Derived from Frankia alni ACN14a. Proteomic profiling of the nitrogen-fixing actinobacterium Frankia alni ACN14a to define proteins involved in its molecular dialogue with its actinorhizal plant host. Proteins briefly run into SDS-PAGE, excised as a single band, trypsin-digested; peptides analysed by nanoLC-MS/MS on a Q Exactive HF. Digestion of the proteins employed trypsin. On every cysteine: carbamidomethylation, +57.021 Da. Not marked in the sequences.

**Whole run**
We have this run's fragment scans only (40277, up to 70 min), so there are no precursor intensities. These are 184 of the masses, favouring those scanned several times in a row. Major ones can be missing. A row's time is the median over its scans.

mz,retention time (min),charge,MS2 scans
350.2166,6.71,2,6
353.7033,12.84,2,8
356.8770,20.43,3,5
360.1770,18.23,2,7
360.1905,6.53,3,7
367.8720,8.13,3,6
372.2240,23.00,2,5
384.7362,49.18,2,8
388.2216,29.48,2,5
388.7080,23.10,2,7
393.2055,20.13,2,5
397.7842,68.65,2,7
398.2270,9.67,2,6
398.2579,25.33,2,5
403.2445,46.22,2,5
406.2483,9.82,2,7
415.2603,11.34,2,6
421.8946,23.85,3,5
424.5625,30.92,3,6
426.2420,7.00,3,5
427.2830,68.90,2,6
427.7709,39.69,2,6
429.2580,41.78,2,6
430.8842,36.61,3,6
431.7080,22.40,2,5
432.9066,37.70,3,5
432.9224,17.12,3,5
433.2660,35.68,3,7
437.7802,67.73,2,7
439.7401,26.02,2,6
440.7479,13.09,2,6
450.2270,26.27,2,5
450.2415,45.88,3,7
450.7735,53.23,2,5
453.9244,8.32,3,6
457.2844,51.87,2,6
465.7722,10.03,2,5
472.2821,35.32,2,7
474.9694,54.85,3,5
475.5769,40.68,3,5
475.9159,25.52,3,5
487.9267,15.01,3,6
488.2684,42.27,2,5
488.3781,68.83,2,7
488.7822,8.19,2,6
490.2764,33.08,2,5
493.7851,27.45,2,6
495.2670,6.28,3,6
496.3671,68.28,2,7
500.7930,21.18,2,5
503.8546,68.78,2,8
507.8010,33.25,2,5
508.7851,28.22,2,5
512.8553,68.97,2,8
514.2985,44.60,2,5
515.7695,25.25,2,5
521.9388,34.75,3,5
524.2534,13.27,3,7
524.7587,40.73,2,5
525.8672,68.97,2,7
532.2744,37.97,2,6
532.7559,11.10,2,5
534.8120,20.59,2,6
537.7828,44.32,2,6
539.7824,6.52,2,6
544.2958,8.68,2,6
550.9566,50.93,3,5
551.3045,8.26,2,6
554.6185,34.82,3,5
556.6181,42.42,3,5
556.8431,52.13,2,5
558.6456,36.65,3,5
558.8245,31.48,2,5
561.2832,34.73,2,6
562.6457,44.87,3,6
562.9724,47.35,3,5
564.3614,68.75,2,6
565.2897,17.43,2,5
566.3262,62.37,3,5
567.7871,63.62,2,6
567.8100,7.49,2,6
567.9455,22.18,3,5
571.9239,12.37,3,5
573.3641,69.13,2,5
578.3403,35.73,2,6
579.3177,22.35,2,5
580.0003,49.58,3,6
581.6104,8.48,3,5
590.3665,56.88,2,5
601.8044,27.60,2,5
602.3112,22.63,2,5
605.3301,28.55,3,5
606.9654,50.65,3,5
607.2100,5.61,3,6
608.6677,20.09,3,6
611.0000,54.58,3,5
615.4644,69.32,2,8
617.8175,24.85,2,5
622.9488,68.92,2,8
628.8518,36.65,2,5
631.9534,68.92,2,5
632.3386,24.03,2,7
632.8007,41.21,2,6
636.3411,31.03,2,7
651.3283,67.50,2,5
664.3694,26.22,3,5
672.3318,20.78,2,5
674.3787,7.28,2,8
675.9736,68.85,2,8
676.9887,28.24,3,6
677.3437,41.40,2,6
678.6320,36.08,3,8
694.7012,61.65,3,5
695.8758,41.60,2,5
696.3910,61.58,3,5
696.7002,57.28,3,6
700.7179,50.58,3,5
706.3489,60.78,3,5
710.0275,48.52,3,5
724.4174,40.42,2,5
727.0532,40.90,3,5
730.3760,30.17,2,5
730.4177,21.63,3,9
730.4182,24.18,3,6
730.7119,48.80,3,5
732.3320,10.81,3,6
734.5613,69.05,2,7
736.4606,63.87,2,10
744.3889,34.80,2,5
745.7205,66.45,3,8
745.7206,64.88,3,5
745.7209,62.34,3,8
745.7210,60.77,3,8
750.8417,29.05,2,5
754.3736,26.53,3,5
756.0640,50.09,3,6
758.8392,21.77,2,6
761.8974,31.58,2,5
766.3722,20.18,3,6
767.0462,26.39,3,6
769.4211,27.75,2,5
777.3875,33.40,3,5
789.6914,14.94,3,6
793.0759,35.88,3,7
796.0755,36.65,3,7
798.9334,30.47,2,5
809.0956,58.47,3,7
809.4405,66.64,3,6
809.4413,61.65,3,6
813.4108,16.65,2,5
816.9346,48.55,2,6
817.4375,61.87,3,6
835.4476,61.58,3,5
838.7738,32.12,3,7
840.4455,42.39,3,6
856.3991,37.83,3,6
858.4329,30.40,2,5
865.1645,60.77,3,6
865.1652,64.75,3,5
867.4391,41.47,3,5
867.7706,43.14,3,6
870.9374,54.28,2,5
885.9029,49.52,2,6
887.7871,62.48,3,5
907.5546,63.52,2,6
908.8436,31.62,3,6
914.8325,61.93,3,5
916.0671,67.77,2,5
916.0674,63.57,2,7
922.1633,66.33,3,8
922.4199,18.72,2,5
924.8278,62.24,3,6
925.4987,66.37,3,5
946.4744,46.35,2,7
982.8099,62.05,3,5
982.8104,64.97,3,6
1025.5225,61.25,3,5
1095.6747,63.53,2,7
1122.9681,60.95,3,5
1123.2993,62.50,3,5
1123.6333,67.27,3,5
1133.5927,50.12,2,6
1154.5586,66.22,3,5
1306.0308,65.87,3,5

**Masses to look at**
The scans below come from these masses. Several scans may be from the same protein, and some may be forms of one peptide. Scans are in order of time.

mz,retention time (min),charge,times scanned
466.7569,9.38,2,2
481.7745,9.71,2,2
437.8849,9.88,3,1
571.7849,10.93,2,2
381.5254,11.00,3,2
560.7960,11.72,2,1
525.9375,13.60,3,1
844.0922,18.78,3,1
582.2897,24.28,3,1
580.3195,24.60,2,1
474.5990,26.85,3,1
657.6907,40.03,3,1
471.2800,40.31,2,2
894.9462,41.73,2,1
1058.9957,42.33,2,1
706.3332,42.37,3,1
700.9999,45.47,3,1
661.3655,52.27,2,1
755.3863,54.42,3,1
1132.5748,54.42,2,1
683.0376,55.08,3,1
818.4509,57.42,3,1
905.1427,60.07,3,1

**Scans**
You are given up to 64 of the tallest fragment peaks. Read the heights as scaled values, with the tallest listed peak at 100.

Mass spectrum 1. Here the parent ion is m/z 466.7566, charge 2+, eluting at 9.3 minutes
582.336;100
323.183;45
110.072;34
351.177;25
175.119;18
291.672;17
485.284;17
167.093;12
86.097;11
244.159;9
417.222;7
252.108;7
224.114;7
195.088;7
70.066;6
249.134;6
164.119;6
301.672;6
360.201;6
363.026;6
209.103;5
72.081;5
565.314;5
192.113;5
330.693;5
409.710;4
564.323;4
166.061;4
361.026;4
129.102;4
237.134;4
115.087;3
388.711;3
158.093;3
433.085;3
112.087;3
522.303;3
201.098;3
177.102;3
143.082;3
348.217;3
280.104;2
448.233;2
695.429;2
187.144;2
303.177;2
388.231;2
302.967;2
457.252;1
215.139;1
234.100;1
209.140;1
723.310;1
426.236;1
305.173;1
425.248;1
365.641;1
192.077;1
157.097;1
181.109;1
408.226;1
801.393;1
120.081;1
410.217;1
Putative peptide: VGGHPPGGVR (high, 99%)
Source protein: SnoaL-like domain-containing protein (FRAAL4464, Q0RHC3)
Annotation:
175.12 y(1)
388.23 y(4)
485.28 y(5)
582.34 y(6)
291.67 y(6)^2
360.20 y(7)^2
388.71 y(8)^2
417.22 y(9)^2
157.10 b(2)
351.18 b(4)
448.23 b(5)
158.09 y(1)-17
565.31 y(6)-17
129.10 a(2)
323.18 a(4)
167.09 int(GH-28)
195.09 int(GH)
252.11 int(GGH)
408.23 int(PPGGV)
70.07 imm. P
72.08 imm. V
110.07 imm. H
112.09 imm. R-17

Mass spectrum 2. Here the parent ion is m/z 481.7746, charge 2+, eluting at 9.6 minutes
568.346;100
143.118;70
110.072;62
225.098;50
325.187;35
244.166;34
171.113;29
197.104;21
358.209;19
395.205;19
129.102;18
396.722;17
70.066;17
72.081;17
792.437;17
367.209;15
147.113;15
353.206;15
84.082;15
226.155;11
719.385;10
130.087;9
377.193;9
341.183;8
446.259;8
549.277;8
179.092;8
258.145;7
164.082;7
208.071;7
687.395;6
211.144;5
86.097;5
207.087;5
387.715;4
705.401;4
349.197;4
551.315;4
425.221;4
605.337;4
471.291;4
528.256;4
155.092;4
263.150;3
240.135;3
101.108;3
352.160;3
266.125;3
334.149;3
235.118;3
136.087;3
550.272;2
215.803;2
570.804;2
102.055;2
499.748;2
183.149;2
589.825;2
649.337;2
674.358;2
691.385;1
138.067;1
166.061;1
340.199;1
Putative peptide: AVSHPINPK (high, 99%)
Source protein: Leucine-binding protein domain-containing protein (FRAAL5631, Q0RE48)
Annotation:
147.11 y(1)
244.17 y(2)
358.21 y(3)
471.29 y(4)
568.35 y(5)
705.40 y(6)
353.21 y(6)^2
792.44 y(7)
396.72 y(7)^2
446.26 y(8)^2
171.11 b(2)
258.15 b(3)
395.21 b(4)
605.34 b(6)
719.39 b(7)
129.10 y(1)-18
130.09 y(1)-17
226.16 y(2)-18
340.20 y(3)-18
341.18 y(3)-17
551.32 y(5)-17
387.72 y(7)-18^2
240.14 b(3)-18
377.19 b(4)-18
143.12 a(2)
367.21 a(4)
691.39 a(7)
183.15 int(PI-28)
197.10 int(SH-28)
207.09 int(SH-18)
211.14 int(PI)
225.10 int(SH)
235.12 int(HP)
325.19 int(PIN)
70.07 imm. P
72.08 imm. V
84.08 imm. K-17
86.10 imm. L/I
101.11 imm. K
110.07 imm. H

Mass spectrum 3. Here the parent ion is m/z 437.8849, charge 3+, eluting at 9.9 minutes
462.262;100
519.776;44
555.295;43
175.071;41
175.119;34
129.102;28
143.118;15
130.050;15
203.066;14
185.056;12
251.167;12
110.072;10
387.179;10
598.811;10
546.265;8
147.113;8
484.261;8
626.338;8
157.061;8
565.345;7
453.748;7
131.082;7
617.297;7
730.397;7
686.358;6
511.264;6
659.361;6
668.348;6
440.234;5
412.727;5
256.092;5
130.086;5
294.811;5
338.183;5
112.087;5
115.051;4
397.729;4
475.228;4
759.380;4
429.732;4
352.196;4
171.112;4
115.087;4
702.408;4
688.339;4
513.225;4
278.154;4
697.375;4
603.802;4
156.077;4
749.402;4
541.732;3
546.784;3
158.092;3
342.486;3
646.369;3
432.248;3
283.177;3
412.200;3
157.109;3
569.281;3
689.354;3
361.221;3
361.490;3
Putative peptide: DSADVRVEQHR (high, 99%)
Source protein: SnoaL-like domain-containing protein (FRAAL4464, Q0RHC3)
Annotation:
175.12 y(1)
440.23 y(3)
569.28 y(4)
668.35 y(5)
412.73 y(6)^2
462.26 y(7)^2
519.78 y(8)^2
555.30 y(9)^2
598.81 y(10)^2
203.07 b(2)
157.11 y(1)-18
158.09 y(1)-17
453.75 y(7)-17^2
511.26 y(8)-17^2
546.78 y(9)-17^2
185.06 b(2)-18
256.09 b(3)-18
175.07 a(2)
110.07 imm. H
112.09 imm. R-17

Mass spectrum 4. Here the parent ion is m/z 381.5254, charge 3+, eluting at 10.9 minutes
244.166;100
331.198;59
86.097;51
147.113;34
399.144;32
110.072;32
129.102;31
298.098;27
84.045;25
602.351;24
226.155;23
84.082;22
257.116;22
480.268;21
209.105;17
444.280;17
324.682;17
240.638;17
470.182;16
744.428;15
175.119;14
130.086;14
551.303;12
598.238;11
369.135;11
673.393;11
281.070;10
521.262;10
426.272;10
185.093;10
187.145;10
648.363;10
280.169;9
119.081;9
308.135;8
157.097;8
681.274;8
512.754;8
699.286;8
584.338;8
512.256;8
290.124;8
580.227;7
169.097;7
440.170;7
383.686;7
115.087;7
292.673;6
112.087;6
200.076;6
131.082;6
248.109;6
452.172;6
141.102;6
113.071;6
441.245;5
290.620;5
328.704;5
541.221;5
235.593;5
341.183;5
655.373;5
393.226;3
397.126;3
Putative peptide: TCHAAGTLSPK (high, 99%)
Source protein: Leucine-binding protein domain-containing protein (FRAAL5631, Q0RE48)
Annotation:
147.11 y(1)
244.17 y(2)
331.20 y(3)
444.28 y(4)
602.35 y(6)
673.39 y(7)
744.43 y(8)
441.25 y(9)^2
521.26 y(10)^2
399.14 b(3)
200.08 b(3)^2
470.18 b(4)
235.59 b(4)^2
541.22 b(5)
598.24 b(6)
699.29 b(7)
129.10 y(1)-18
130.09 y(1)-17
226.16 y(2)-18
157.10 y(3)-18^2
426.27 y(4)-18
584.34 y(6)-18
292.67 y(6)-18^2
655.37 y(7)-18
512.26 y(10)-18^2
512.75 y(10)-17^2
452.17 b(4)-18
580.23 b(6)-18
290.62 b(6)-18^2
681.27 b(7)-18
185.09 int(SP)
209.11 int(HA)
298.10 int(CH)
369.14 int(CHA)
440.17 int(CHAA)
84.08 imm. K-17
86.10 imm. L/I
110.07 imm. H

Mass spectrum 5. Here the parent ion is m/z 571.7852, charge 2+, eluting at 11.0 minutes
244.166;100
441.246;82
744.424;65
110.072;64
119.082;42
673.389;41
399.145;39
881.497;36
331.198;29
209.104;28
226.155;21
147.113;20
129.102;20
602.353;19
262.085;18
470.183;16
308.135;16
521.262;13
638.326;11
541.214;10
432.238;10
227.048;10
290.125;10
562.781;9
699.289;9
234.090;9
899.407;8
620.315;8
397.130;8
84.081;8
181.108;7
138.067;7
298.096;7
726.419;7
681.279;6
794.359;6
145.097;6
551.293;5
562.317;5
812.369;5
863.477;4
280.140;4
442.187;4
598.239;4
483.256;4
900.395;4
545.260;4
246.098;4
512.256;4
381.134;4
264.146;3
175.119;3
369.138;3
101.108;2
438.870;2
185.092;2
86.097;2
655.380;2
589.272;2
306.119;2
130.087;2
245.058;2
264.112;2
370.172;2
Same neutral mass as scan 4, in a different charge state and at about the same time. Recurring here: that scan's y(1), y(2), y(3), y(6), y(7), y(8), y(9)^2 and y(10)^2.
Putative peptide: TCHAAGTLSPK (high, 99%)
Source protein: Leucine-binding protein domain-containing protein (FRAAL5631, Q0RE48)
Annotation:
147.11 y(1)
244.17 y(2)
331.20 y(3)
602.35 y(6)
673.39 y(7)
744.42 y(8)
441.25 y(9)^2
521.26 y(10)^2
262.09 b(2)
399.15 b(3)
470.18 b(4)
541.21 b(5)
598.24 b(6)
699.29 b(7)
812.37 b(8)
899.41 b(9)
129.10 y(1)-18
130.09 y(1)-17
226.16 y(2)-18
655.38 y(7)-18
726.42 y(8)-18
863.48 y(9)-18
432.24 y(9)-18^2
512.26 y(10)-18^2
381.13 b(3)-18
681.28 b(7)-18
794.36 b(8)-18
234.09 a(2)
442.19 a(4)
562.78 parent-18^2
181.11 int(HA-28)
185.09 int(SP)
209.10 int(HA)
280.14 int(HAA)
298.10 int(CH)
84.08 imm. K-17
86.10 imm. L/I
101.11 imm. K
110.07 imm. H

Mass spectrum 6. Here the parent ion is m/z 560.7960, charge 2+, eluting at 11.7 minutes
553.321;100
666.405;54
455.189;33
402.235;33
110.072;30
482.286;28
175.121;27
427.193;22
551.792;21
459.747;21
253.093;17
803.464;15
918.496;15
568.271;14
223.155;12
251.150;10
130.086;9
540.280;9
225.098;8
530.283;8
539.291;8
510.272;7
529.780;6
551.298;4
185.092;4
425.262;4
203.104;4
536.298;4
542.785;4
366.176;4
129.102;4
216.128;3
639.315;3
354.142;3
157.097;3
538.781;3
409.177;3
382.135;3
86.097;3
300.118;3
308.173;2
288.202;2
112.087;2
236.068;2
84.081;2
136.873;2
Putative peptide: TTDHIAGHLR (high, 99%)
Source protein: SnoaL-like domain-containing protein (FRAAL4464, Q0RHC3)
Annotation:
175.12 y(1)
288.20 y(2)
425.26 y(3)
482.29 y(4)
553.32 y(5)
666.41 y(6)
803.46 y(7)
402.24 y(7)^2
918.50 y(8)
459.75 y(8)^2
510.27 y(9)^2
203.10 b(2)
455.19 b(4)
568.27 b(5)
639.32 b(6)
536.30 y(5)-17
185.09 b(2)-18
300.12 b(3)-18
427.19 a(4)
540.28 a(5)
551.79 parent-18^2
223.16 int(HI-28)
225.10 int(DH-28)
251.15 int(HI)
253.09 int(DH)
308.17 int(GHL)
354.14 int(TDH)
366.18 int(DHI)
86.10 imm. L/I
110.07 imm. H
112.09 imm. R-17

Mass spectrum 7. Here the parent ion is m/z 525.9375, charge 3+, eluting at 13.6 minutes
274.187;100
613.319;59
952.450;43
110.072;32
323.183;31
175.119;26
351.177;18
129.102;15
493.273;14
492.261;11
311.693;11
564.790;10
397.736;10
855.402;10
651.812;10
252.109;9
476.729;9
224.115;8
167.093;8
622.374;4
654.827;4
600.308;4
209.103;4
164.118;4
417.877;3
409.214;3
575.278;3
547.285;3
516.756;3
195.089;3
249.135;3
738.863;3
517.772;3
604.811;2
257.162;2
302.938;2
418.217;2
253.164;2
Against scan 1, this peptide measures about 643.29 Da heavier. Recurring here: scan 1's b(4) and y(1). Moved by the same mass, divided by the ion's charge: that scan's y(6)^2 to 613.32 (y(12)^2 here), y(9)^2 to 738.86 (y(15)^2 here).
Putative peptide: VGGHPPGGVRDSADVR (fairly high, 90%)
Source protein: SnoaL-like domain-containing protein (FRAAL4464, Q0RHC3)
Annotation:
175.12 y(1)
274.19 y(2)
547.29 y(5)
564.79 y(11)^2
613.32 y(12)^2
738.86 y(15)^2
351.18 b(4)
651.81 b(14)^2
257.16 y(2)-17
604.81 y(12)-17^2
129.10 a(2)
323.18 a(4)
167.09 int(GH-28)
195.09 int(GH)
252.11 int(GGH)
110.07 imm. H

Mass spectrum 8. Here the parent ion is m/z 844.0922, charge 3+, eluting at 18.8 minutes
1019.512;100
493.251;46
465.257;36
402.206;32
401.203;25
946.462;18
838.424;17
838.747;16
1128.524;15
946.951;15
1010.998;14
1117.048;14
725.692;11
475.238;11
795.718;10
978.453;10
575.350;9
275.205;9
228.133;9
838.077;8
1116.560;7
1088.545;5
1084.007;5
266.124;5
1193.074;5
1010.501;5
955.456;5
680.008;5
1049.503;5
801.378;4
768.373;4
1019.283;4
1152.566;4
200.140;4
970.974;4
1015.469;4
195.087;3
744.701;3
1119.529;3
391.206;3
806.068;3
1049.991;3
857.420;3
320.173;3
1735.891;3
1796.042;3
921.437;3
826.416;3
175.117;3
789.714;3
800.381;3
Putative peptide: GGIAGHPVELVHCNERNDAASAKK (fairly high, 90%)
Source protein: Leucine-binding protein domain-containing protein (FRAAL5631, Q0RE48)
Annotation:
275.21 y(2)
575.35 y(6)
800.38 y(14)^2
921.44 y(16)^2
970.97 y(17)^2
1019.51 y(18)^2
1116.56 y(20)^2
768.37 y(21)^3
806.07 y(22)^3
228.13 b(3)
493.25 b(6)
978.45 b(18)^2
1049.50 b(20)^2
1128.52 b(22)^2
1010.50 y(18)-18^2
1011.00 y(18)-17^2
475.24 b(6)-18
1084.01 b(21)-18^2
1119.53 b(22)-18^2
200.14 a(3)
465.26 a(6)
838.08 parent-18^3
838.42 parent-17^3
195.09 int(GH)
266.12 int(AGH)
391.21 int(GHPV)

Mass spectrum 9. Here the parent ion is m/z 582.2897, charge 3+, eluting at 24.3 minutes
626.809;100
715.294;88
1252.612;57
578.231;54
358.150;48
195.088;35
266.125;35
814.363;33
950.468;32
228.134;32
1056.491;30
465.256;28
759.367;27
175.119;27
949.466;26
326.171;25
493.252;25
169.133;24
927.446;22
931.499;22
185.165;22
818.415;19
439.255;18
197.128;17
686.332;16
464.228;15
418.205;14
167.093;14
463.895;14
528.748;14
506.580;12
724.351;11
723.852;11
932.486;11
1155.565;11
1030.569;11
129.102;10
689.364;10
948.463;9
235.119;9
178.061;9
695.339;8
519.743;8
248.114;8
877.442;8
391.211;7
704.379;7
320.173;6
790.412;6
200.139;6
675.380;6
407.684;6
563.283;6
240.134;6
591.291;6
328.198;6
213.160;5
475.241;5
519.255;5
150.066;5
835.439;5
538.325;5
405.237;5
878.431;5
Compared with scan 8, the neutral mass is about 785.41 Da lighter. The peaks in common include that scan's b(3) and b(6). Shifted by that mass, divided by the ion's charge: scan 8's y(14)^2 to 407.68 (y(6)^2 here), y(18)^2 to 626.81 (y(10)^2 here), y(20)^2 to 723.85 (y(12)^2 here), y(21)^3 to 506.58 (y(13)^3 here).
Putative peptide: GGIAGHPVELVHCNER (high, 99%)
Source protein: Leucine-binding protein domain-containing protein (FRAAL5631, Q0RE48)
Annotation:
175.12 y(1)
418.21 y(3)
578.23 y(4)
715.29 y(5)
358.15 y(5)^2
814.36 y(6)
407.68 y(6)^2
927.45 y(7)
464.23 y(7)^2
1056.49 y(8)
528.75 y(8)^2
1155.57 y(9)
1252.61 y(10)
626.81 y(10)^2
695.34 y(11)^2
723.85 y(12)^2
759.37 y(13)^2
506.58 y(13)^3
563.28 y(15)^3
228.13 b(3)
493.25 b(6)
818.42 b(9)
931.50 b(10)
1030.57 b(11)
519.74 y(8)-18^2
686.33 y(11)-18^2
475.24 b(6)-18
200.14 a(3)
465.26 a(6)
167.09 int(GH-28)
169.13 int(PV-28)
185.17 int(LV-28)
195.09 int(GH)
197.13 int(PV)
213.16 int(LV)
235.12 int(HP)
266.13 int(AGH)
326.17 int(PVE)
391.21 int(GHPV)
439.26 int(PVEL)
538.33 int(PVELV)
675.38 int(PVELVH)
724.35 y(12)^2+i

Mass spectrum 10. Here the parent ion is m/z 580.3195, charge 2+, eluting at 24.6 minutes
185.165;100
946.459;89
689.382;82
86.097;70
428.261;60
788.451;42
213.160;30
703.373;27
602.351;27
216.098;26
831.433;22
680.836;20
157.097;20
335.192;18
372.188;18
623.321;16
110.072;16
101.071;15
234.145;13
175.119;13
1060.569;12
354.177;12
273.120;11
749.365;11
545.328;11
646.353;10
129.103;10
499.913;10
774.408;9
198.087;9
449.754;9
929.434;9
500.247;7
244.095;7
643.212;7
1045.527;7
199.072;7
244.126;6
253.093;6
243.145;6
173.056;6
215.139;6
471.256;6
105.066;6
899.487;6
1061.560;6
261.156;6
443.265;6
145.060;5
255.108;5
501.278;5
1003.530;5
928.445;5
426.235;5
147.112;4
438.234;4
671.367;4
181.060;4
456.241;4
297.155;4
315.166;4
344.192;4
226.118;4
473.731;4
Putative peptide: VGSQVSGPLTSK (high, 99%)
Source protein: Leucine-binding protein domain-containing protein (FRAAL5631, Q0RE48)
Annotation:
147.11 y(1)
234.15 y(2)
335.19 y(3)
545.33 y(5)
602.35 y(6)
689.38 y(7)
788.45 y(8)
1060.57 y(11)
157.10 b(2)
244.13 b(3)
372.19 b(4)
471.26 b(5)
671.37 y(7)-18
899.49 y(9)-17
449.75 y(9)-18^2
226.12 b(3)-18
354.18 b(4)-18
129.10 a(2)
344.19 a(4)
255.11 int(GSQ-18)
273.12 int(GSQ)
297.16 int(SQV-18)
315.17 int(SQV)
86.10 imm. L/I
101.07 imm. Q

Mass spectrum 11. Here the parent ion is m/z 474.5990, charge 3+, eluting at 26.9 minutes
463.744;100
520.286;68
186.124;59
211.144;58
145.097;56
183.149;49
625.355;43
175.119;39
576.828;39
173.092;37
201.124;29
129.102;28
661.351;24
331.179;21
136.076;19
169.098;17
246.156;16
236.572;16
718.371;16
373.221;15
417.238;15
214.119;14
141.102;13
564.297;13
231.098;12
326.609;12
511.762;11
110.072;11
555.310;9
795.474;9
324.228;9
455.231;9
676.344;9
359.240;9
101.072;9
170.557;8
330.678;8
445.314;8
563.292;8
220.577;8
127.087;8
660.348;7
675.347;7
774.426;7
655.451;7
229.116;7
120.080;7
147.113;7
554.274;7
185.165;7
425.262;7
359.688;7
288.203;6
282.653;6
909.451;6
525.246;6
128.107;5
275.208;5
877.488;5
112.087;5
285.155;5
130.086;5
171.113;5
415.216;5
Putative peptide: TAPLLPAGGRDTPR (high, 99%)
Source protein: Uncharacterized protein (FRAAL4281, Q0RHV0)
Annotation:
175.12 y(1)
373.22 y(3)
415.22 y(8)^2
463.74 y(9)^2
520.29 y(10)^2
576.83 y(11)^2
625.36 y(12)^2
417.24 y(12)^3
173.09 b(2)
909.45 y(9)-17
455.23 y(9)-17^2
145.10 a(2)
324.23 int(PLL)
112.09 imm. R-17

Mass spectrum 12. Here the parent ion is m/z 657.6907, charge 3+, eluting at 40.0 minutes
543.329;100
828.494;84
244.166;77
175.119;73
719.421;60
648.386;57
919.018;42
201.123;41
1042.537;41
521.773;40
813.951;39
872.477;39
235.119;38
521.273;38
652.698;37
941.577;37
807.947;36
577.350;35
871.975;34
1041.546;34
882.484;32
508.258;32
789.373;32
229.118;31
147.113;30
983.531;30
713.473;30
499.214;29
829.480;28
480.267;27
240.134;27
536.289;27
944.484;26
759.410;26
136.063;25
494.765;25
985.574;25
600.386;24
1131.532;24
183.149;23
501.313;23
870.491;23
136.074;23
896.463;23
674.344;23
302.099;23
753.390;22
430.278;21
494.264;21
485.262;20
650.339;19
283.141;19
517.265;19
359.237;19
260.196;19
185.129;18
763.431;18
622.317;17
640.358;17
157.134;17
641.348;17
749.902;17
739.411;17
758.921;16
Putative peptide: VEQHRLPQTYAAFAALR (high, 99%)
Source protein: SnoaL-like domain-containing protein (FRAAL4464, Q0RHC3)
Annotation:
175.12 y(1)
359.24 y(3)
430.28 y(4)
577.35 y(5)
648.39 y(6)
719.42 y(7)
882.48 y(8)
983.53 y(9)
739.41 y(13)^2
807.95 y(14)^2
871.98 y(15)^2
229.12 b(2)
650.34 b(5)
763.43 b(6)
494.77 b(8)^2
536.29 b(9)-18^2
201.12 a(2)
136.07 imm. Y
872.48 y(15)^2+i

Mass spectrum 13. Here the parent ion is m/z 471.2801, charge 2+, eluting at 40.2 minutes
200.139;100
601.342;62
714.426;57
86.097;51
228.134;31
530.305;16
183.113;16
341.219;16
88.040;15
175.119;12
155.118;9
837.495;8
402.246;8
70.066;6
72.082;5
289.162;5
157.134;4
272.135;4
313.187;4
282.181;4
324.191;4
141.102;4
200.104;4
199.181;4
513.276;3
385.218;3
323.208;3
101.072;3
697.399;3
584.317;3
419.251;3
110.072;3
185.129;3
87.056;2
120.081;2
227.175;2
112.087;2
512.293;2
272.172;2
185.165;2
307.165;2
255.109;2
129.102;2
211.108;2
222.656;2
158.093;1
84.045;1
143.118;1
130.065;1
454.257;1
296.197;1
Putative peptide: NLLAQLNR (high, 99%)
Source protein: Leucine-binding protein domain-containing protein (FRAAL5631, Q0RE48)
Annotation:
175.12 y(1)
289.16 y(2)
402.25 y(3)
530.31 y(4)
601.34 y(5)
714.43 y(6)
228.13 b(2)
341.22 b(3)
158.09 y(1)-17
272.14 y(2)-17
385.22 y(3)-17
512.29 y(4)-18
513.28 y(4)-17
584.32 y(5)-17
697.40 y(6)-17
211.11 b(2)-17
323.21 b(3)-18
324.19 b(3)-17
87.06 a(1)
200.14 a(2)
157.13 int(LA-28)
185.13 int(LA)
199.18 int(LL-28)
200.10 int(AQ)
227.18 int(LL)
313.19 int(LAQ)
84.05 imm. Q-17
86.10 imm. L/I
101.07 imm. Q
112.09 imm. R-17

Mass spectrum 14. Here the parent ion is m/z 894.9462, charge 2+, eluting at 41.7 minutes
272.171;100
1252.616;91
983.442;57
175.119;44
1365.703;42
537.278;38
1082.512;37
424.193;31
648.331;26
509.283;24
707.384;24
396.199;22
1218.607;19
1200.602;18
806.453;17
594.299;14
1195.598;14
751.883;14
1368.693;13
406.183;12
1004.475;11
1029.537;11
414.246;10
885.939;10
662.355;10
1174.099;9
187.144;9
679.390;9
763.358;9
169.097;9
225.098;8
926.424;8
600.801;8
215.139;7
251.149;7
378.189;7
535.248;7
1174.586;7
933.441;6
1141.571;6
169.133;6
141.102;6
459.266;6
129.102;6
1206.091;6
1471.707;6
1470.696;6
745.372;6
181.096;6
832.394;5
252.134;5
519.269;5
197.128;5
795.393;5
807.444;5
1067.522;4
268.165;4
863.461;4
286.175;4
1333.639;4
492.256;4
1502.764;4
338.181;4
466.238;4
Putative peptide: AGASHLGLVGYDLSASDR (high, 99%)
Source protein: Leucine-binding protein domain-containing protein (FRAAL5631, Q0RE48)
Annotation:
175.12 y(1)
535.25 y(5)
648.33 y(6)
763.36 y(7)
926.42 y(8)
983.44 y(9)
1082.51 y(10)
1195.60 y(11)
1252.62 y(12)
1365.70 y(13)
1502.76 y(14)
751.88 y(14)^2
795.39 y(15)^2
424.19 b(5)
537.28 b(6)
594.30 b(7)
707.38 b(8)
806.45 b(9)
1141.57 b(12)
406.18 b(5)-18
519.27 b(6)-18
396.20 a(5)
509.28 a(6)
679.39 a(8)
885.94 parent-18^2
225.10 int(SH)
251.15 int(HL)
338.18 int(SHL)

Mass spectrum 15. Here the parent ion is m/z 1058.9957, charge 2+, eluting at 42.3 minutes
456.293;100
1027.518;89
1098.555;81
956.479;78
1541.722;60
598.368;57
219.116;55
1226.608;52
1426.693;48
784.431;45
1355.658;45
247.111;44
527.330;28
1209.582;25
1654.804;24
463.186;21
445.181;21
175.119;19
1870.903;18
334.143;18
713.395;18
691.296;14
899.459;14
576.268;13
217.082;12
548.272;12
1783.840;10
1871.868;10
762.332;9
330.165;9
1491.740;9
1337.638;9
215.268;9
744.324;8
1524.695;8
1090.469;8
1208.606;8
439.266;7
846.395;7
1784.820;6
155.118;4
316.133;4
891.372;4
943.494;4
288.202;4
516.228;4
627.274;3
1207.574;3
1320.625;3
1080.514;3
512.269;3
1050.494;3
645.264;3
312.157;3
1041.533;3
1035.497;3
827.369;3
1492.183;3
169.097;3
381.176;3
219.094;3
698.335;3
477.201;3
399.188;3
Putative peptide: M[+15.9949]VSELDAEQAAGDADAAPALR (high, 99%)
Source protein: Leucine-binding protein domain-containing protein (FRAAL5631, Q0RE48)
Annotation:
175.12 y(1)
288.20 y(2)
456.29 y(4)
527.33 y(5)
598.37 y(6)
713.40 y(7)
784.43 y(8)
899.46 y(9)
956.48 y(10)
1027.52 y(11)
1098.56 y(12)
1226.61 y(13)
1355.66 y(14)
1426.69 y(15)
1541.72 y(16)
1654.80 y(17)
1783.84 y(18)
247.11 b(2)
334.14 b(3)
463.19 b(4)
576.27 b(5)
691.30 b(6)
762.33 b(7)
891.37 b(8)
1090.47 b(10)
439.27 y(4)-17
1208.61 y(13)-18
1209.58 y(13)-17
1337.64 y(14)-18
1524.70 y(16)-17
316.13 b(3)-18
399.19 b(4)-64
512.27 b(5)-64
698.34 b(7)-64
744.32 b(7)-18
219.12 a(2)
548.27 a(5)
169.10 int(AP)
217.08 int(SE)
312.16 int(SEL-18)
330.17 int(SEL)

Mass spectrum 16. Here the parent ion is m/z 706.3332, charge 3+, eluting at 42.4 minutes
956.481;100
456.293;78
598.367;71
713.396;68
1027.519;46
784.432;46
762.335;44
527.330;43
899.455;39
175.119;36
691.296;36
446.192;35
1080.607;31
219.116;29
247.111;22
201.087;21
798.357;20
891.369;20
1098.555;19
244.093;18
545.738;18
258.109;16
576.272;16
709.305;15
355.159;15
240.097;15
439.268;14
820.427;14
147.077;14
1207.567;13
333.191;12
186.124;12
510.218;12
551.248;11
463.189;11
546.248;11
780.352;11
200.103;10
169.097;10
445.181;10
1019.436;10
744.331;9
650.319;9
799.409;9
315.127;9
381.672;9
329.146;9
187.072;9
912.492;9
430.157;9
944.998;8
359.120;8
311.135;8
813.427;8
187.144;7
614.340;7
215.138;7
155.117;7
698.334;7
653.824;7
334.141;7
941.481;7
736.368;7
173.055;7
The same neutral mass as scan 15, in a different charge state and at about the same time. Shared peaks include scan 15's y(5), y(6), y(7), y(8), y(9), y(10), y(11) and y(12).
Putative peptide: M[+15.9949]VSELDAEQAAGDADAAPALR (high, 99%)
Source protein: Leucine-binding protein domain-containing protein (FRAAL5631, Q0RE48)
Annotation:
175.12 y(1)
456.29 y(4)
527.33 y(5)
598.37 y(6)
713.40 y(7)
784.43 y(8)
899.46 y(9)
956.48 y(10)
1027.52 y(11)
1098.56 y(12)
247.11 b(2)
334.14 b(3)
463.19 b(4)
576.27 b(5)
691.30 b(6)
762.34 b(7)
891.37 b(8)
1019.44 b(9)
439.27 y(4)-17
698.33 b(7)-64
744.33 b(7)-18
219.12 a(2)
169.10 int(AP)
173.06 int(GD)
187.07 int(DA)
200.10 int(QA)
201.09 int(AE)
240.10 int(EQ-18)
244.09 int(AGD)
258.11 int(EQ)
311.14 int(AEQ-18)
329.15 int(AEQ)
355.16 int(DAAP)
359.12 int(GDAD)

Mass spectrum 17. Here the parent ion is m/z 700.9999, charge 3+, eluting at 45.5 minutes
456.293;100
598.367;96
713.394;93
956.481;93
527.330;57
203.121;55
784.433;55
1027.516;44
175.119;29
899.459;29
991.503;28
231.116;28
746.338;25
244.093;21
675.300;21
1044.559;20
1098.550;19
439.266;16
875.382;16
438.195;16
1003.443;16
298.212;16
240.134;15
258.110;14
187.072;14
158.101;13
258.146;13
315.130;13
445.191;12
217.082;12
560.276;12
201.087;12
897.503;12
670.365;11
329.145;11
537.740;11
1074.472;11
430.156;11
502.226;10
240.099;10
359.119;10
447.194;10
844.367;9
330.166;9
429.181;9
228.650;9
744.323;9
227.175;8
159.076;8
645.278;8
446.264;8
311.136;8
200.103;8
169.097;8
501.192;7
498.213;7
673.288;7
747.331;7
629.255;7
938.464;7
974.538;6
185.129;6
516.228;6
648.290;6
Compared with scan 15, the neutral mass is about 16.00 Da lighter. The peaks in common include scan 15's y(5), y(6), y(7), y(8), y(9), y(10), y(11) and y(12). Moved by the same mass: scan 15's b(2) to 231.12, b(4) to 447.19, b(5) to 560.28, b(6) to 675.30, b(7) to 746.34.
Putative peptide: MVSELDAEQAAGDADAAPALR (high, 99%)
Source protein: Leucine-binding protein domain-containing protein (FRAAL5631, Q0RE48)
Annotation:
175.12 y(1)
456.29 y(4)
228.65 y(4)^2
527.33 y(5)
598.37 y(6)
713.39 y(7)
784.43 y(8)
899.46 y(9)
956.48 y(10)
1027.52 y(11)
1098.55 y(12)
231.12 b(2)
447.19 b(4)
560.28 b(5)
675.30 b(6)
746.34 b(7)
875.38 b(8)
1003.44 b(9)
1074.47 b(10)
439.27 y(4)-17
938.46 y(10)-18
429.18 b(4)-18
203.12 a(2)
159.08 int(DA-28)
169.10 int(AP)
185.13 int(AL)
187.07 int(DA)
200.10 int(QA)
201.09 int(AE)
217.08 int(SE)
240.10 int(EQ-18)
240.13 int(AAP)
244.09 int(AGD)
258.11 int(EQ)
311.14 int(AEQ-18)
315.13 int(AAGD)
329.15 int(AEQ)
330.17 int(SEL)
359.12 int(GDAD)
445.19 int(SELD)

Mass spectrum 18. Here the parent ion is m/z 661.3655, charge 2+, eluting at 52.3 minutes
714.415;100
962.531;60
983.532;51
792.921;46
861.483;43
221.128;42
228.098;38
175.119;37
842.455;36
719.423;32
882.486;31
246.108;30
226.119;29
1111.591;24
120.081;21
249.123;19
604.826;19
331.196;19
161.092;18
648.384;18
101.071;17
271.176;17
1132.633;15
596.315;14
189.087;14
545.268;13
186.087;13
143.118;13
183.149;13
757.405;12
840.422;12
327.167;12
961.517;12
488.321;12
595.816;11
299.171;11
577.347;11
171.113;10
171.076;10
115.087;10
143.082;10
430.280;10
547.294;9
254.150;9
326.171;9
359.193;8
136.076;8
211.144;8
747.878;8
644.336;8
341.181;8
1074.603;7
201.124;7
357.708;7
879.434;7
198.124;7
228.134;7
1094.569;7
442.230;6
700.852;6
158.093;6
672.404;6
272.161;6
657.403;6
Relative to scan 12, the neutral mass is about 649.33 Da lighter. Recurring here: that scan's y(1), y(4), y(5), y(6), y(7), y(8) and y(9).
Putative peptide: LPQTYAAFAALR (high, 99%)
Source protein: SnoaL-like domain-containing protein (FRAAL4464, Q0RHC3)
Annotation:
175.12 y(1)
430.28 y(4)
577.35 y(5)
648.38 y(6)
719.42 y(7)
882.49 y(8)
983.53 y(9)
1111.59 y(10)
604.83 y(11)^2
211.14 b(2)
158.09 y(1)-17
271.18 y(2)-17
1094.57 y(10)-17
547.29 y(10)-18^2
595.82 y(11)-18^2
596.32 y(11)-17^2
183.15 a(2)
327.17 int(PQT)
101.07 imm. Q
120.08 imm. F
136.08 imm. Y
Likely interfering peptide: TSGLTFPEVITR (2+), giving b(2) 189.09, b(3) 246.11, b(4) 359.19, y(4) 488.32, y(6) 714.42, y(7) 861.48, y(8) 962.53, y(10) 1132.63

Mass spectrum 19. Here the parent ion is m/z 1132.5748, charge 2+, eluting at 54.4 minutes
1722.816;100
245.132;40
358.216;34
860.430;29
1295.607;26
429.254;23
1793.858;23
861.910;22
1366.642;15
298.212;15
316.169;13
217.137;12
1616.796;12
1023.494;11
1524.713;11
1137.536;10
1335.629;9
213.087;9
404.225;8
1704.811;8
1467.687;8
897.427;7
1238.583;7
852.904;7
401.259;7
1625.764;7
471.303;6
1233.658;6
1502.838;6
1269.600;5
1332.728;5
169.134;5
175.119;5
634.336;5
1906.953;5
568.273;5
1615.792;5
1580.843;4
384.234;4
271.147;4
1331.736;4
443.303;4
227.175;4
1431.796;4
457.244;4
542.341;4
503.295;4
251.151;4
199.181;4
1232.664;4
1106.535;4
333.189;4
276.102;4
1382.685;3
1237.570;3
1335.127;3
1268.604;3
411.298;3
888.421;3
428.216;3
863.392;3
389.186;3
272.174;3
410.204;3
Putative peptide: LMIIAPTGTAGTNYPEMVASAR (high, 99%)
Source protein: Leucine-binding protein domain-containing protein (FRAAL5631, Q0RE48)
Annotation:
175.12 y(1)
333.19 y(3)
404.23 y(4)
503.30 y(5)
634.34 y(6)
860.43 y(8)
1023.49 y(9)
1137.54 y(10)
1238.58 y(11)
1295.61 y(12)
1366.64 y(13)
1467.69 y(14)
1524.71 y(15)
1625.76 y(16)
1722.82 y(17)
861.91 y(17)^2
1793.86 y(18)
897.43 y(18)^2
245.13 b(2)
358.22 b(3)
471.30 b(4)
542.34 b(5)
1704.81 y(17)-18
852.90 y(17)-18^2
888.42 y(18)-18^2
217.14 a(2)
443.30 a(4)
199.18 int(II-28)
227.18 int(II)
298.21 int(IIA)
389.19 int(MVAS)
428.22 int(PTGTA)
429.25 int(MIIA)

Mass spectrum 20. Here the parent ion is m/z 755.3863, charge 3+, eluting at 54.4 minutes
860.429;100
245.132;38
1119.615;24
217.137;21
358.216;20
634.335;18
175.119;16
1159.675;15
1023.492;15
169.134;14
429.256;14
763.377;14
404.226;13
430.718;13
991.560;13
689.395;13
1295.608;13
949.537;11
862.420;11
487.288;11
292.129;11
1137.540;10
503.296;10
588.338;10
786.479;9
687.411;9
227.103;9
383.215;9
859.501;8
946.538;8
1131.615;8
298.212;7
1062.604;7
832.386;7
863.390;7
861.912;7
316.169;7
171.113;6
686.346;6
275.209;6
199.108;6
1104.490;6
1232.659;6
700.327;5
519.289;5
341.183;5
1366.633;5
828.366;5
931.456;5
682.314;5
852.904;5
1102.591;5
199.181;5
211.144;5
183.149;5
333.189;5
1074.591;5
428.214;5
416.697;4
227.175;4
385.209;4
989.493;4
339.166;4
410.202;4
The same neutral mass as scan 19, in a different charge state and at about the same time. Recurring here: that scan's y(5), y(6), y(8), y(9), y(10), y(12), y(13) and y(17)^2.
Putative peptide: LMIIAPTGTAGTNYPEMVASAR (high, 99%)
Source protein: Leucine-binding protein domain-containing protein (FRAAL5631, Q0RE48)
Annotation:
175.12 y(1)
333.19 y(3)
404.23 y(4)
503.30 y(5)
634.34 y(6)
763.38 y(7)
860.43 y(8)
430.72 y(8)^2
1023.49 y(9)
1137.54 y(10)
1295.61 y(12)
1366.63 y(13)
861.91 y(17)^2
245.13 b(2)
358.22 b(3)
852.90 y(17)-18^2
217.14 a(2)
171.11 int(VA)
199.11 int(PT)
199.18 int(II-28)
227.10 int(PE)
227.18 int(II)
298.21 int(IIA)
428.21 int(PTGTA)
429.26 int(MIIA)
862.42 y(17)^2+i
Likely interfering peptide: M[+15.9949]QIADSVAVVTGGASGLGLATATR (3+), giving y(5) 519.29, y(7) 689.40, b(8) 832.39, y(9) 859.50, b(9) 931.46, y(10) 946.54, y(12) 1074.59, y(13) 1131.62, y(14) 1232.66

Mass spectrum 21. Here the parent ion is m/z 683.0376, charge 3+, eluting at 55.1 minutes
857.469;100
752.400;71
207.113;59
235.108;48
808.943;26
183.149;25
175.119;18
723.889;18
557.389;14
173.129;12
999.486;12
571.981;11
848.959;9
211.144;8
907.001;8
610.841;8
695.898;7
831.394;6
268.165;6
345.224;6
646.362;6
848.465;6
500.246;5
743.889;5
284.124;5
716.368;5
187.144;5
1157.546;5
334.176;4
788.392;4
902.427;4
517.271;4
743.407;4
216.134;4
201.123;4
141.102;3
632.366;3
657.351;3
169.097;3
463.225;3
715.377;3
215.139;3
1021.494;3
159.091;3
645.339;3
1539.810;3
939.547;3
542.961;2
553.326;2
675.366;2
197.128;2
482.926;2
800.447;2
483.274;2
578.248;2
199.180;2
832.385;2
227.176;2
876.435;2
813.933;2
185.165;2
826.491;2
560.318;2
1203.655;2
Putative peptide: SFVPLGPETYNGLDILRR (high, 99%)
Source protein: Leucine-binding protein domain-containing protein (FRAAL5631, Q0RE48)
Annotation:
175.12 y(1)
557.39 y(4)
560.32 y(9)^2
610.84 y(10)^2
675.37 y(11)^2
723.89 y(12)^2
752.40 y(13)^2
808.94 y(14)^2
857.47 y(15)^2
571.98 y(15)^3
907.00 y(16)^2
235.11 b(2)
334.18 b(3)
939.55 y(8)-17
1203.66 y(10)-17
715.38 y(12)-17^2
743.89 y(13)-17^2
848.47 y(15)-18^2
848.96 y(15)-17^2
207.11 a(2)
183.15 int(PL-28)
197.13 int(VP)
199.18 int(IL-28)
211.14 int(PL)
227.18 int(IL)
268.17 int(PLG)
284.12 int(GPE)

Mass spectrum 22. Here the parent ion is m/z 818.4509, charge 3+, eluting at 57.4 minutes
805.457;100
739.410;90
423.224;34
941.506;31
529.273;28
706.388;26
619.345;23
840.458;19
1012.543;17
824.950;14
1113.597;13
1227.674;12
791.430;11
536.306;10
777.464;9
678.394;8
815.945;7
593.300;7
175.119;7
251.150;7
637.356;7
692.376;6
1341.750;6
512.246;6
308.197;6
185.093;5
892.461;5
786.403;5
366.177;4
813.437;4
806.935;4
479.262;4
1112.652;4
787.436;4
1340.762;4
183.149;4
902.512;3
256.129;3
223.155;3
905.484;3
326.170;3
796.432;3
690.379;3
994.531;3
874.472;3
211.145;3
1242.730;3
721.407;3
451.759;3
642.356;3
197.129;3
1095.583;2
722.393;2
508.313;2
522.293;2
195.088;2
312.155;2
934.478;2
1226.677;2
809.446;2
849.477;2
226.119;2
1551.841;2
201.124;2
Putative peptide: HLDLGGIVPPLDLTATTPIPGAER (high, 99%)
Source protein: Leucine-binding protein domain-containing protein (FRAAL5631, Q0RE48)
Annotation:
175.12 y(1)
529.27 y(5)
642.36 y(6)
739.41 y(7)
840.46 y(8)
941.51 y(9)
1012.54 y(10)
1113.60 y(11)
1226.68 y(12)
1551.84 y(15)
824.95 y(16)^2
251.15 b(2)
366.18 b(3)
479.26 b(4)
593.30 b(6)
706.39 b(7)
805.46 b(8)
902.51 b(9)
451.76 b(9)^2
1112.65 b(11)
1227.67 b(12)
1340.76 b(13)
721.41 b(14)^2
512.25 y(5)-17
994.53 y(10)-18
1095.58 y(11)-18
815.95 y(16)-18^2
223.16 a(2)
678.39 a(7)
777.46 a(8)
183.15 int(PL-28)
197.13 int(VP)
211.15 int(PL)
226.12 int(PGA)
308.20 int(PPL)
326.17 int(PLD)
423.22 int(PPLD)
536.31 int(PPLDL)
637.36 int(PPLDLT)

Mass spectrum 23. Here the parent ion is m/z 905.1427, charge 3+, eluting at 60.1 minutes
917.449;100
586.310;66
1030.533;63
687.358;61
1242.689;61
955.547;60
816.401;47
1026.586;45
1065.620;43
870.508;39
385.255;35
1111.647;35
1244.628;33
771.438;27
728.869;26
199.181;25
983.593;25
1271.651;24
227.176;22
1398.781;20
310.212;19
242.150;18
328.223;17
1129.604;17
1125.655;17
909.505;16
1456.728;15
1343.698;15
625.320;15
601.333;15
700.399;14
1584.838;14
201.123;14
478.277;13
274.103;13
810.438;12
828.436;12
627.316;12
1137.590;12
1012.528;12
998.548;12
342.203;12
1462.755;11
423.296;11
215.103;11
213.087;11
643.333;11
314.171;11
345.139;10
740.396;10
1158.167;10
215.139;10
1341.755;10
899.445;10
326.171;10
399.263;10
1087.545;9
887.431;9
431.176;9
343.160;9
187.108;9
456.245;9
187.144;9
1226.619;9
Putative peptide: LITIAGDGSVASADVVDVLTETPAGWR (high, 99%)
Source protein: SnoaL-like domain-containing protein (FRAAL4464, Q0RHC3)
Annotation:
586.31 y(5)
687.36 y(6)
816.40 y(7)
917.45 y(8)
1030.53 y(9)
1129.60 y(10)
1244.63 y(11)
1343.70 y(12)
227.18 b(2)
328.22 b(3)
998.55 b(11)
1271.65 b(14)
899.45 y(8)-18
1012.53 y(9)-18
1226.62 y(11)-18
310.21 b(3)-18
423.30 b(4)-18
810.44 b(9)-18
909.51 b(10)-18
199.18 a(2)
187.11 int(SV)
187.14 int(IT-28)
215.10 int(DV)
215.14 int(IT)
242.15 int(IAG)
274.10 int(SAD)
314.17 int(DVV)
345.14 int(ASAD)
399.26 int(ITIA)

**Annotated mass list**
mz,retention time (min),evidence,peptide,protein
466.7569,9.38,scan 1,VGGHPPGGVR,SnoaL-like domain-containing protein (Q0RHC3)
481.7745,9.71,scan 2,AVSHPINPK,Leucine-binding protein domain-containing protein (Q0RE48)
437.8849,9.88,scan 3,DSADVRVEQHR,SnoaL-like domain-containing protein (Q0RHC3)
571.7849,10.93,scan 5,TCHAAGTLSPK,Leucine-binding protein domain-containing protein (Q0RE48)
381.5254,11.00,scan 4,TCHAAGTLSPK,Leucine-binding protein domain-containing protein (Q0RE48)
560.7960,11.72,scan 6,TTDHIAGHLR,SnoaL-like domain-containing protein (Q0RHC3)
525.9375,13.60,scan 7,VGGHPPGGVRDSADVR,SnoaL-like domain-containing protein (Q0RHC3)
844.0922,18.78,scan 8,GGIAGHPVELVHCNERNDAASAKK,Leucine-binding protein domain-containing protein (Q0RE48)
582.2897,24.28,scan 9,GGIAGHPVELVHCNER,Leucine-binding protein domain-containing protein (Q0RE48)
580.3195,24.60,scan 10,VGSQVSGPLTSK,Leucine-binding protein domain-containing protein (Q0RE48)
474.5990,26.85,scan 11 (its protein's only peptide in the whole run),TAPLLPAGGRDTPR,Uncharacterized protein (Q0RHV0) (rests on one peptide)
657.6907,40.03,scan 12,VEQHRLPQTYAAFAALR,SnoaL-like domain-containing protein (Q0RHC3)
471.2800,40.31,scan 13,NLLAQLNR,Leucine-binding protein domain-containing protein (Q0RE48)
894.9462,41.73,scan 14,AGASHLGLVGYDLSASDR,Leucine-binding protein domain-containing protein (Q0RE48)
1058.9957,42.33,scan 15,M[+15.9949]VSELDAEQAAGDADAAPALR,Leucine-binding protein domain-containing protein (Q0RE48)
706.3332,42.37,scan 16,M[+15.9949]VSELDAEQAAGDADAAPALR,Leucine-binding protein domain-containing protein (Q0RE48)
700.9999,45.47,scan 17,MVSELDAEQAAGDADAAPALR,Leucine-binding protein domain-containing protein (Q0RE48)
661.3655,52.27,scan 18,LPQTYAAFAALR,SnoaL-like domain-containing protein (Q0RHC3)
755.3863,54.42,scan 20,LMIIAPTGTAGTNYPEMVASAR,Leucine-binding protein domain-containing protein (Q0RE48)
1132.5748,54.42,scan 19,LMIIAPTGTAGTNYPEMVASAR,Leucine-binding protein domain-containing protein (Q0RE48)
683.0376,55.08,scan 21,SFVPLGPETYNGLDILRR,Leucine-binding protein domain-containing protein (Q0RE48)
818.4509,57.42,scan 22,HLDLGGIVPPLDLTATTPIPGAER,Leucine-binding protein domain-containing protein (Q0RE48)
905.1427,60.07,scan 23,LITIAGDGSVASADVVDVLTETPAGWR,SnoaL-like domain-containing protein (Q0RHC3)

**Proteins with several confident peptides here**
- Scans 1, 3, 6, 7, 12, 18 and 23: 7 peptides of SnoaL-like domain-containing protein (FRAAL4464, Q0RHC3). These scans cover residues 12-54 and 121-147 of its 171 residues.
- Scans 2, 4, 5, 8, 9, 10, 13, 14, 15, 16, 17, 19, 20, 21 and 22: 11 peptides of Leucine-binding protein domain-containing protein (FRAAL5631, Q0RE48). These scans cover residues 56-77, 87-110, 182-199, 210-218, 265-275, 308-328, 346-365, 368-391 and 408-425 of its 428 residues.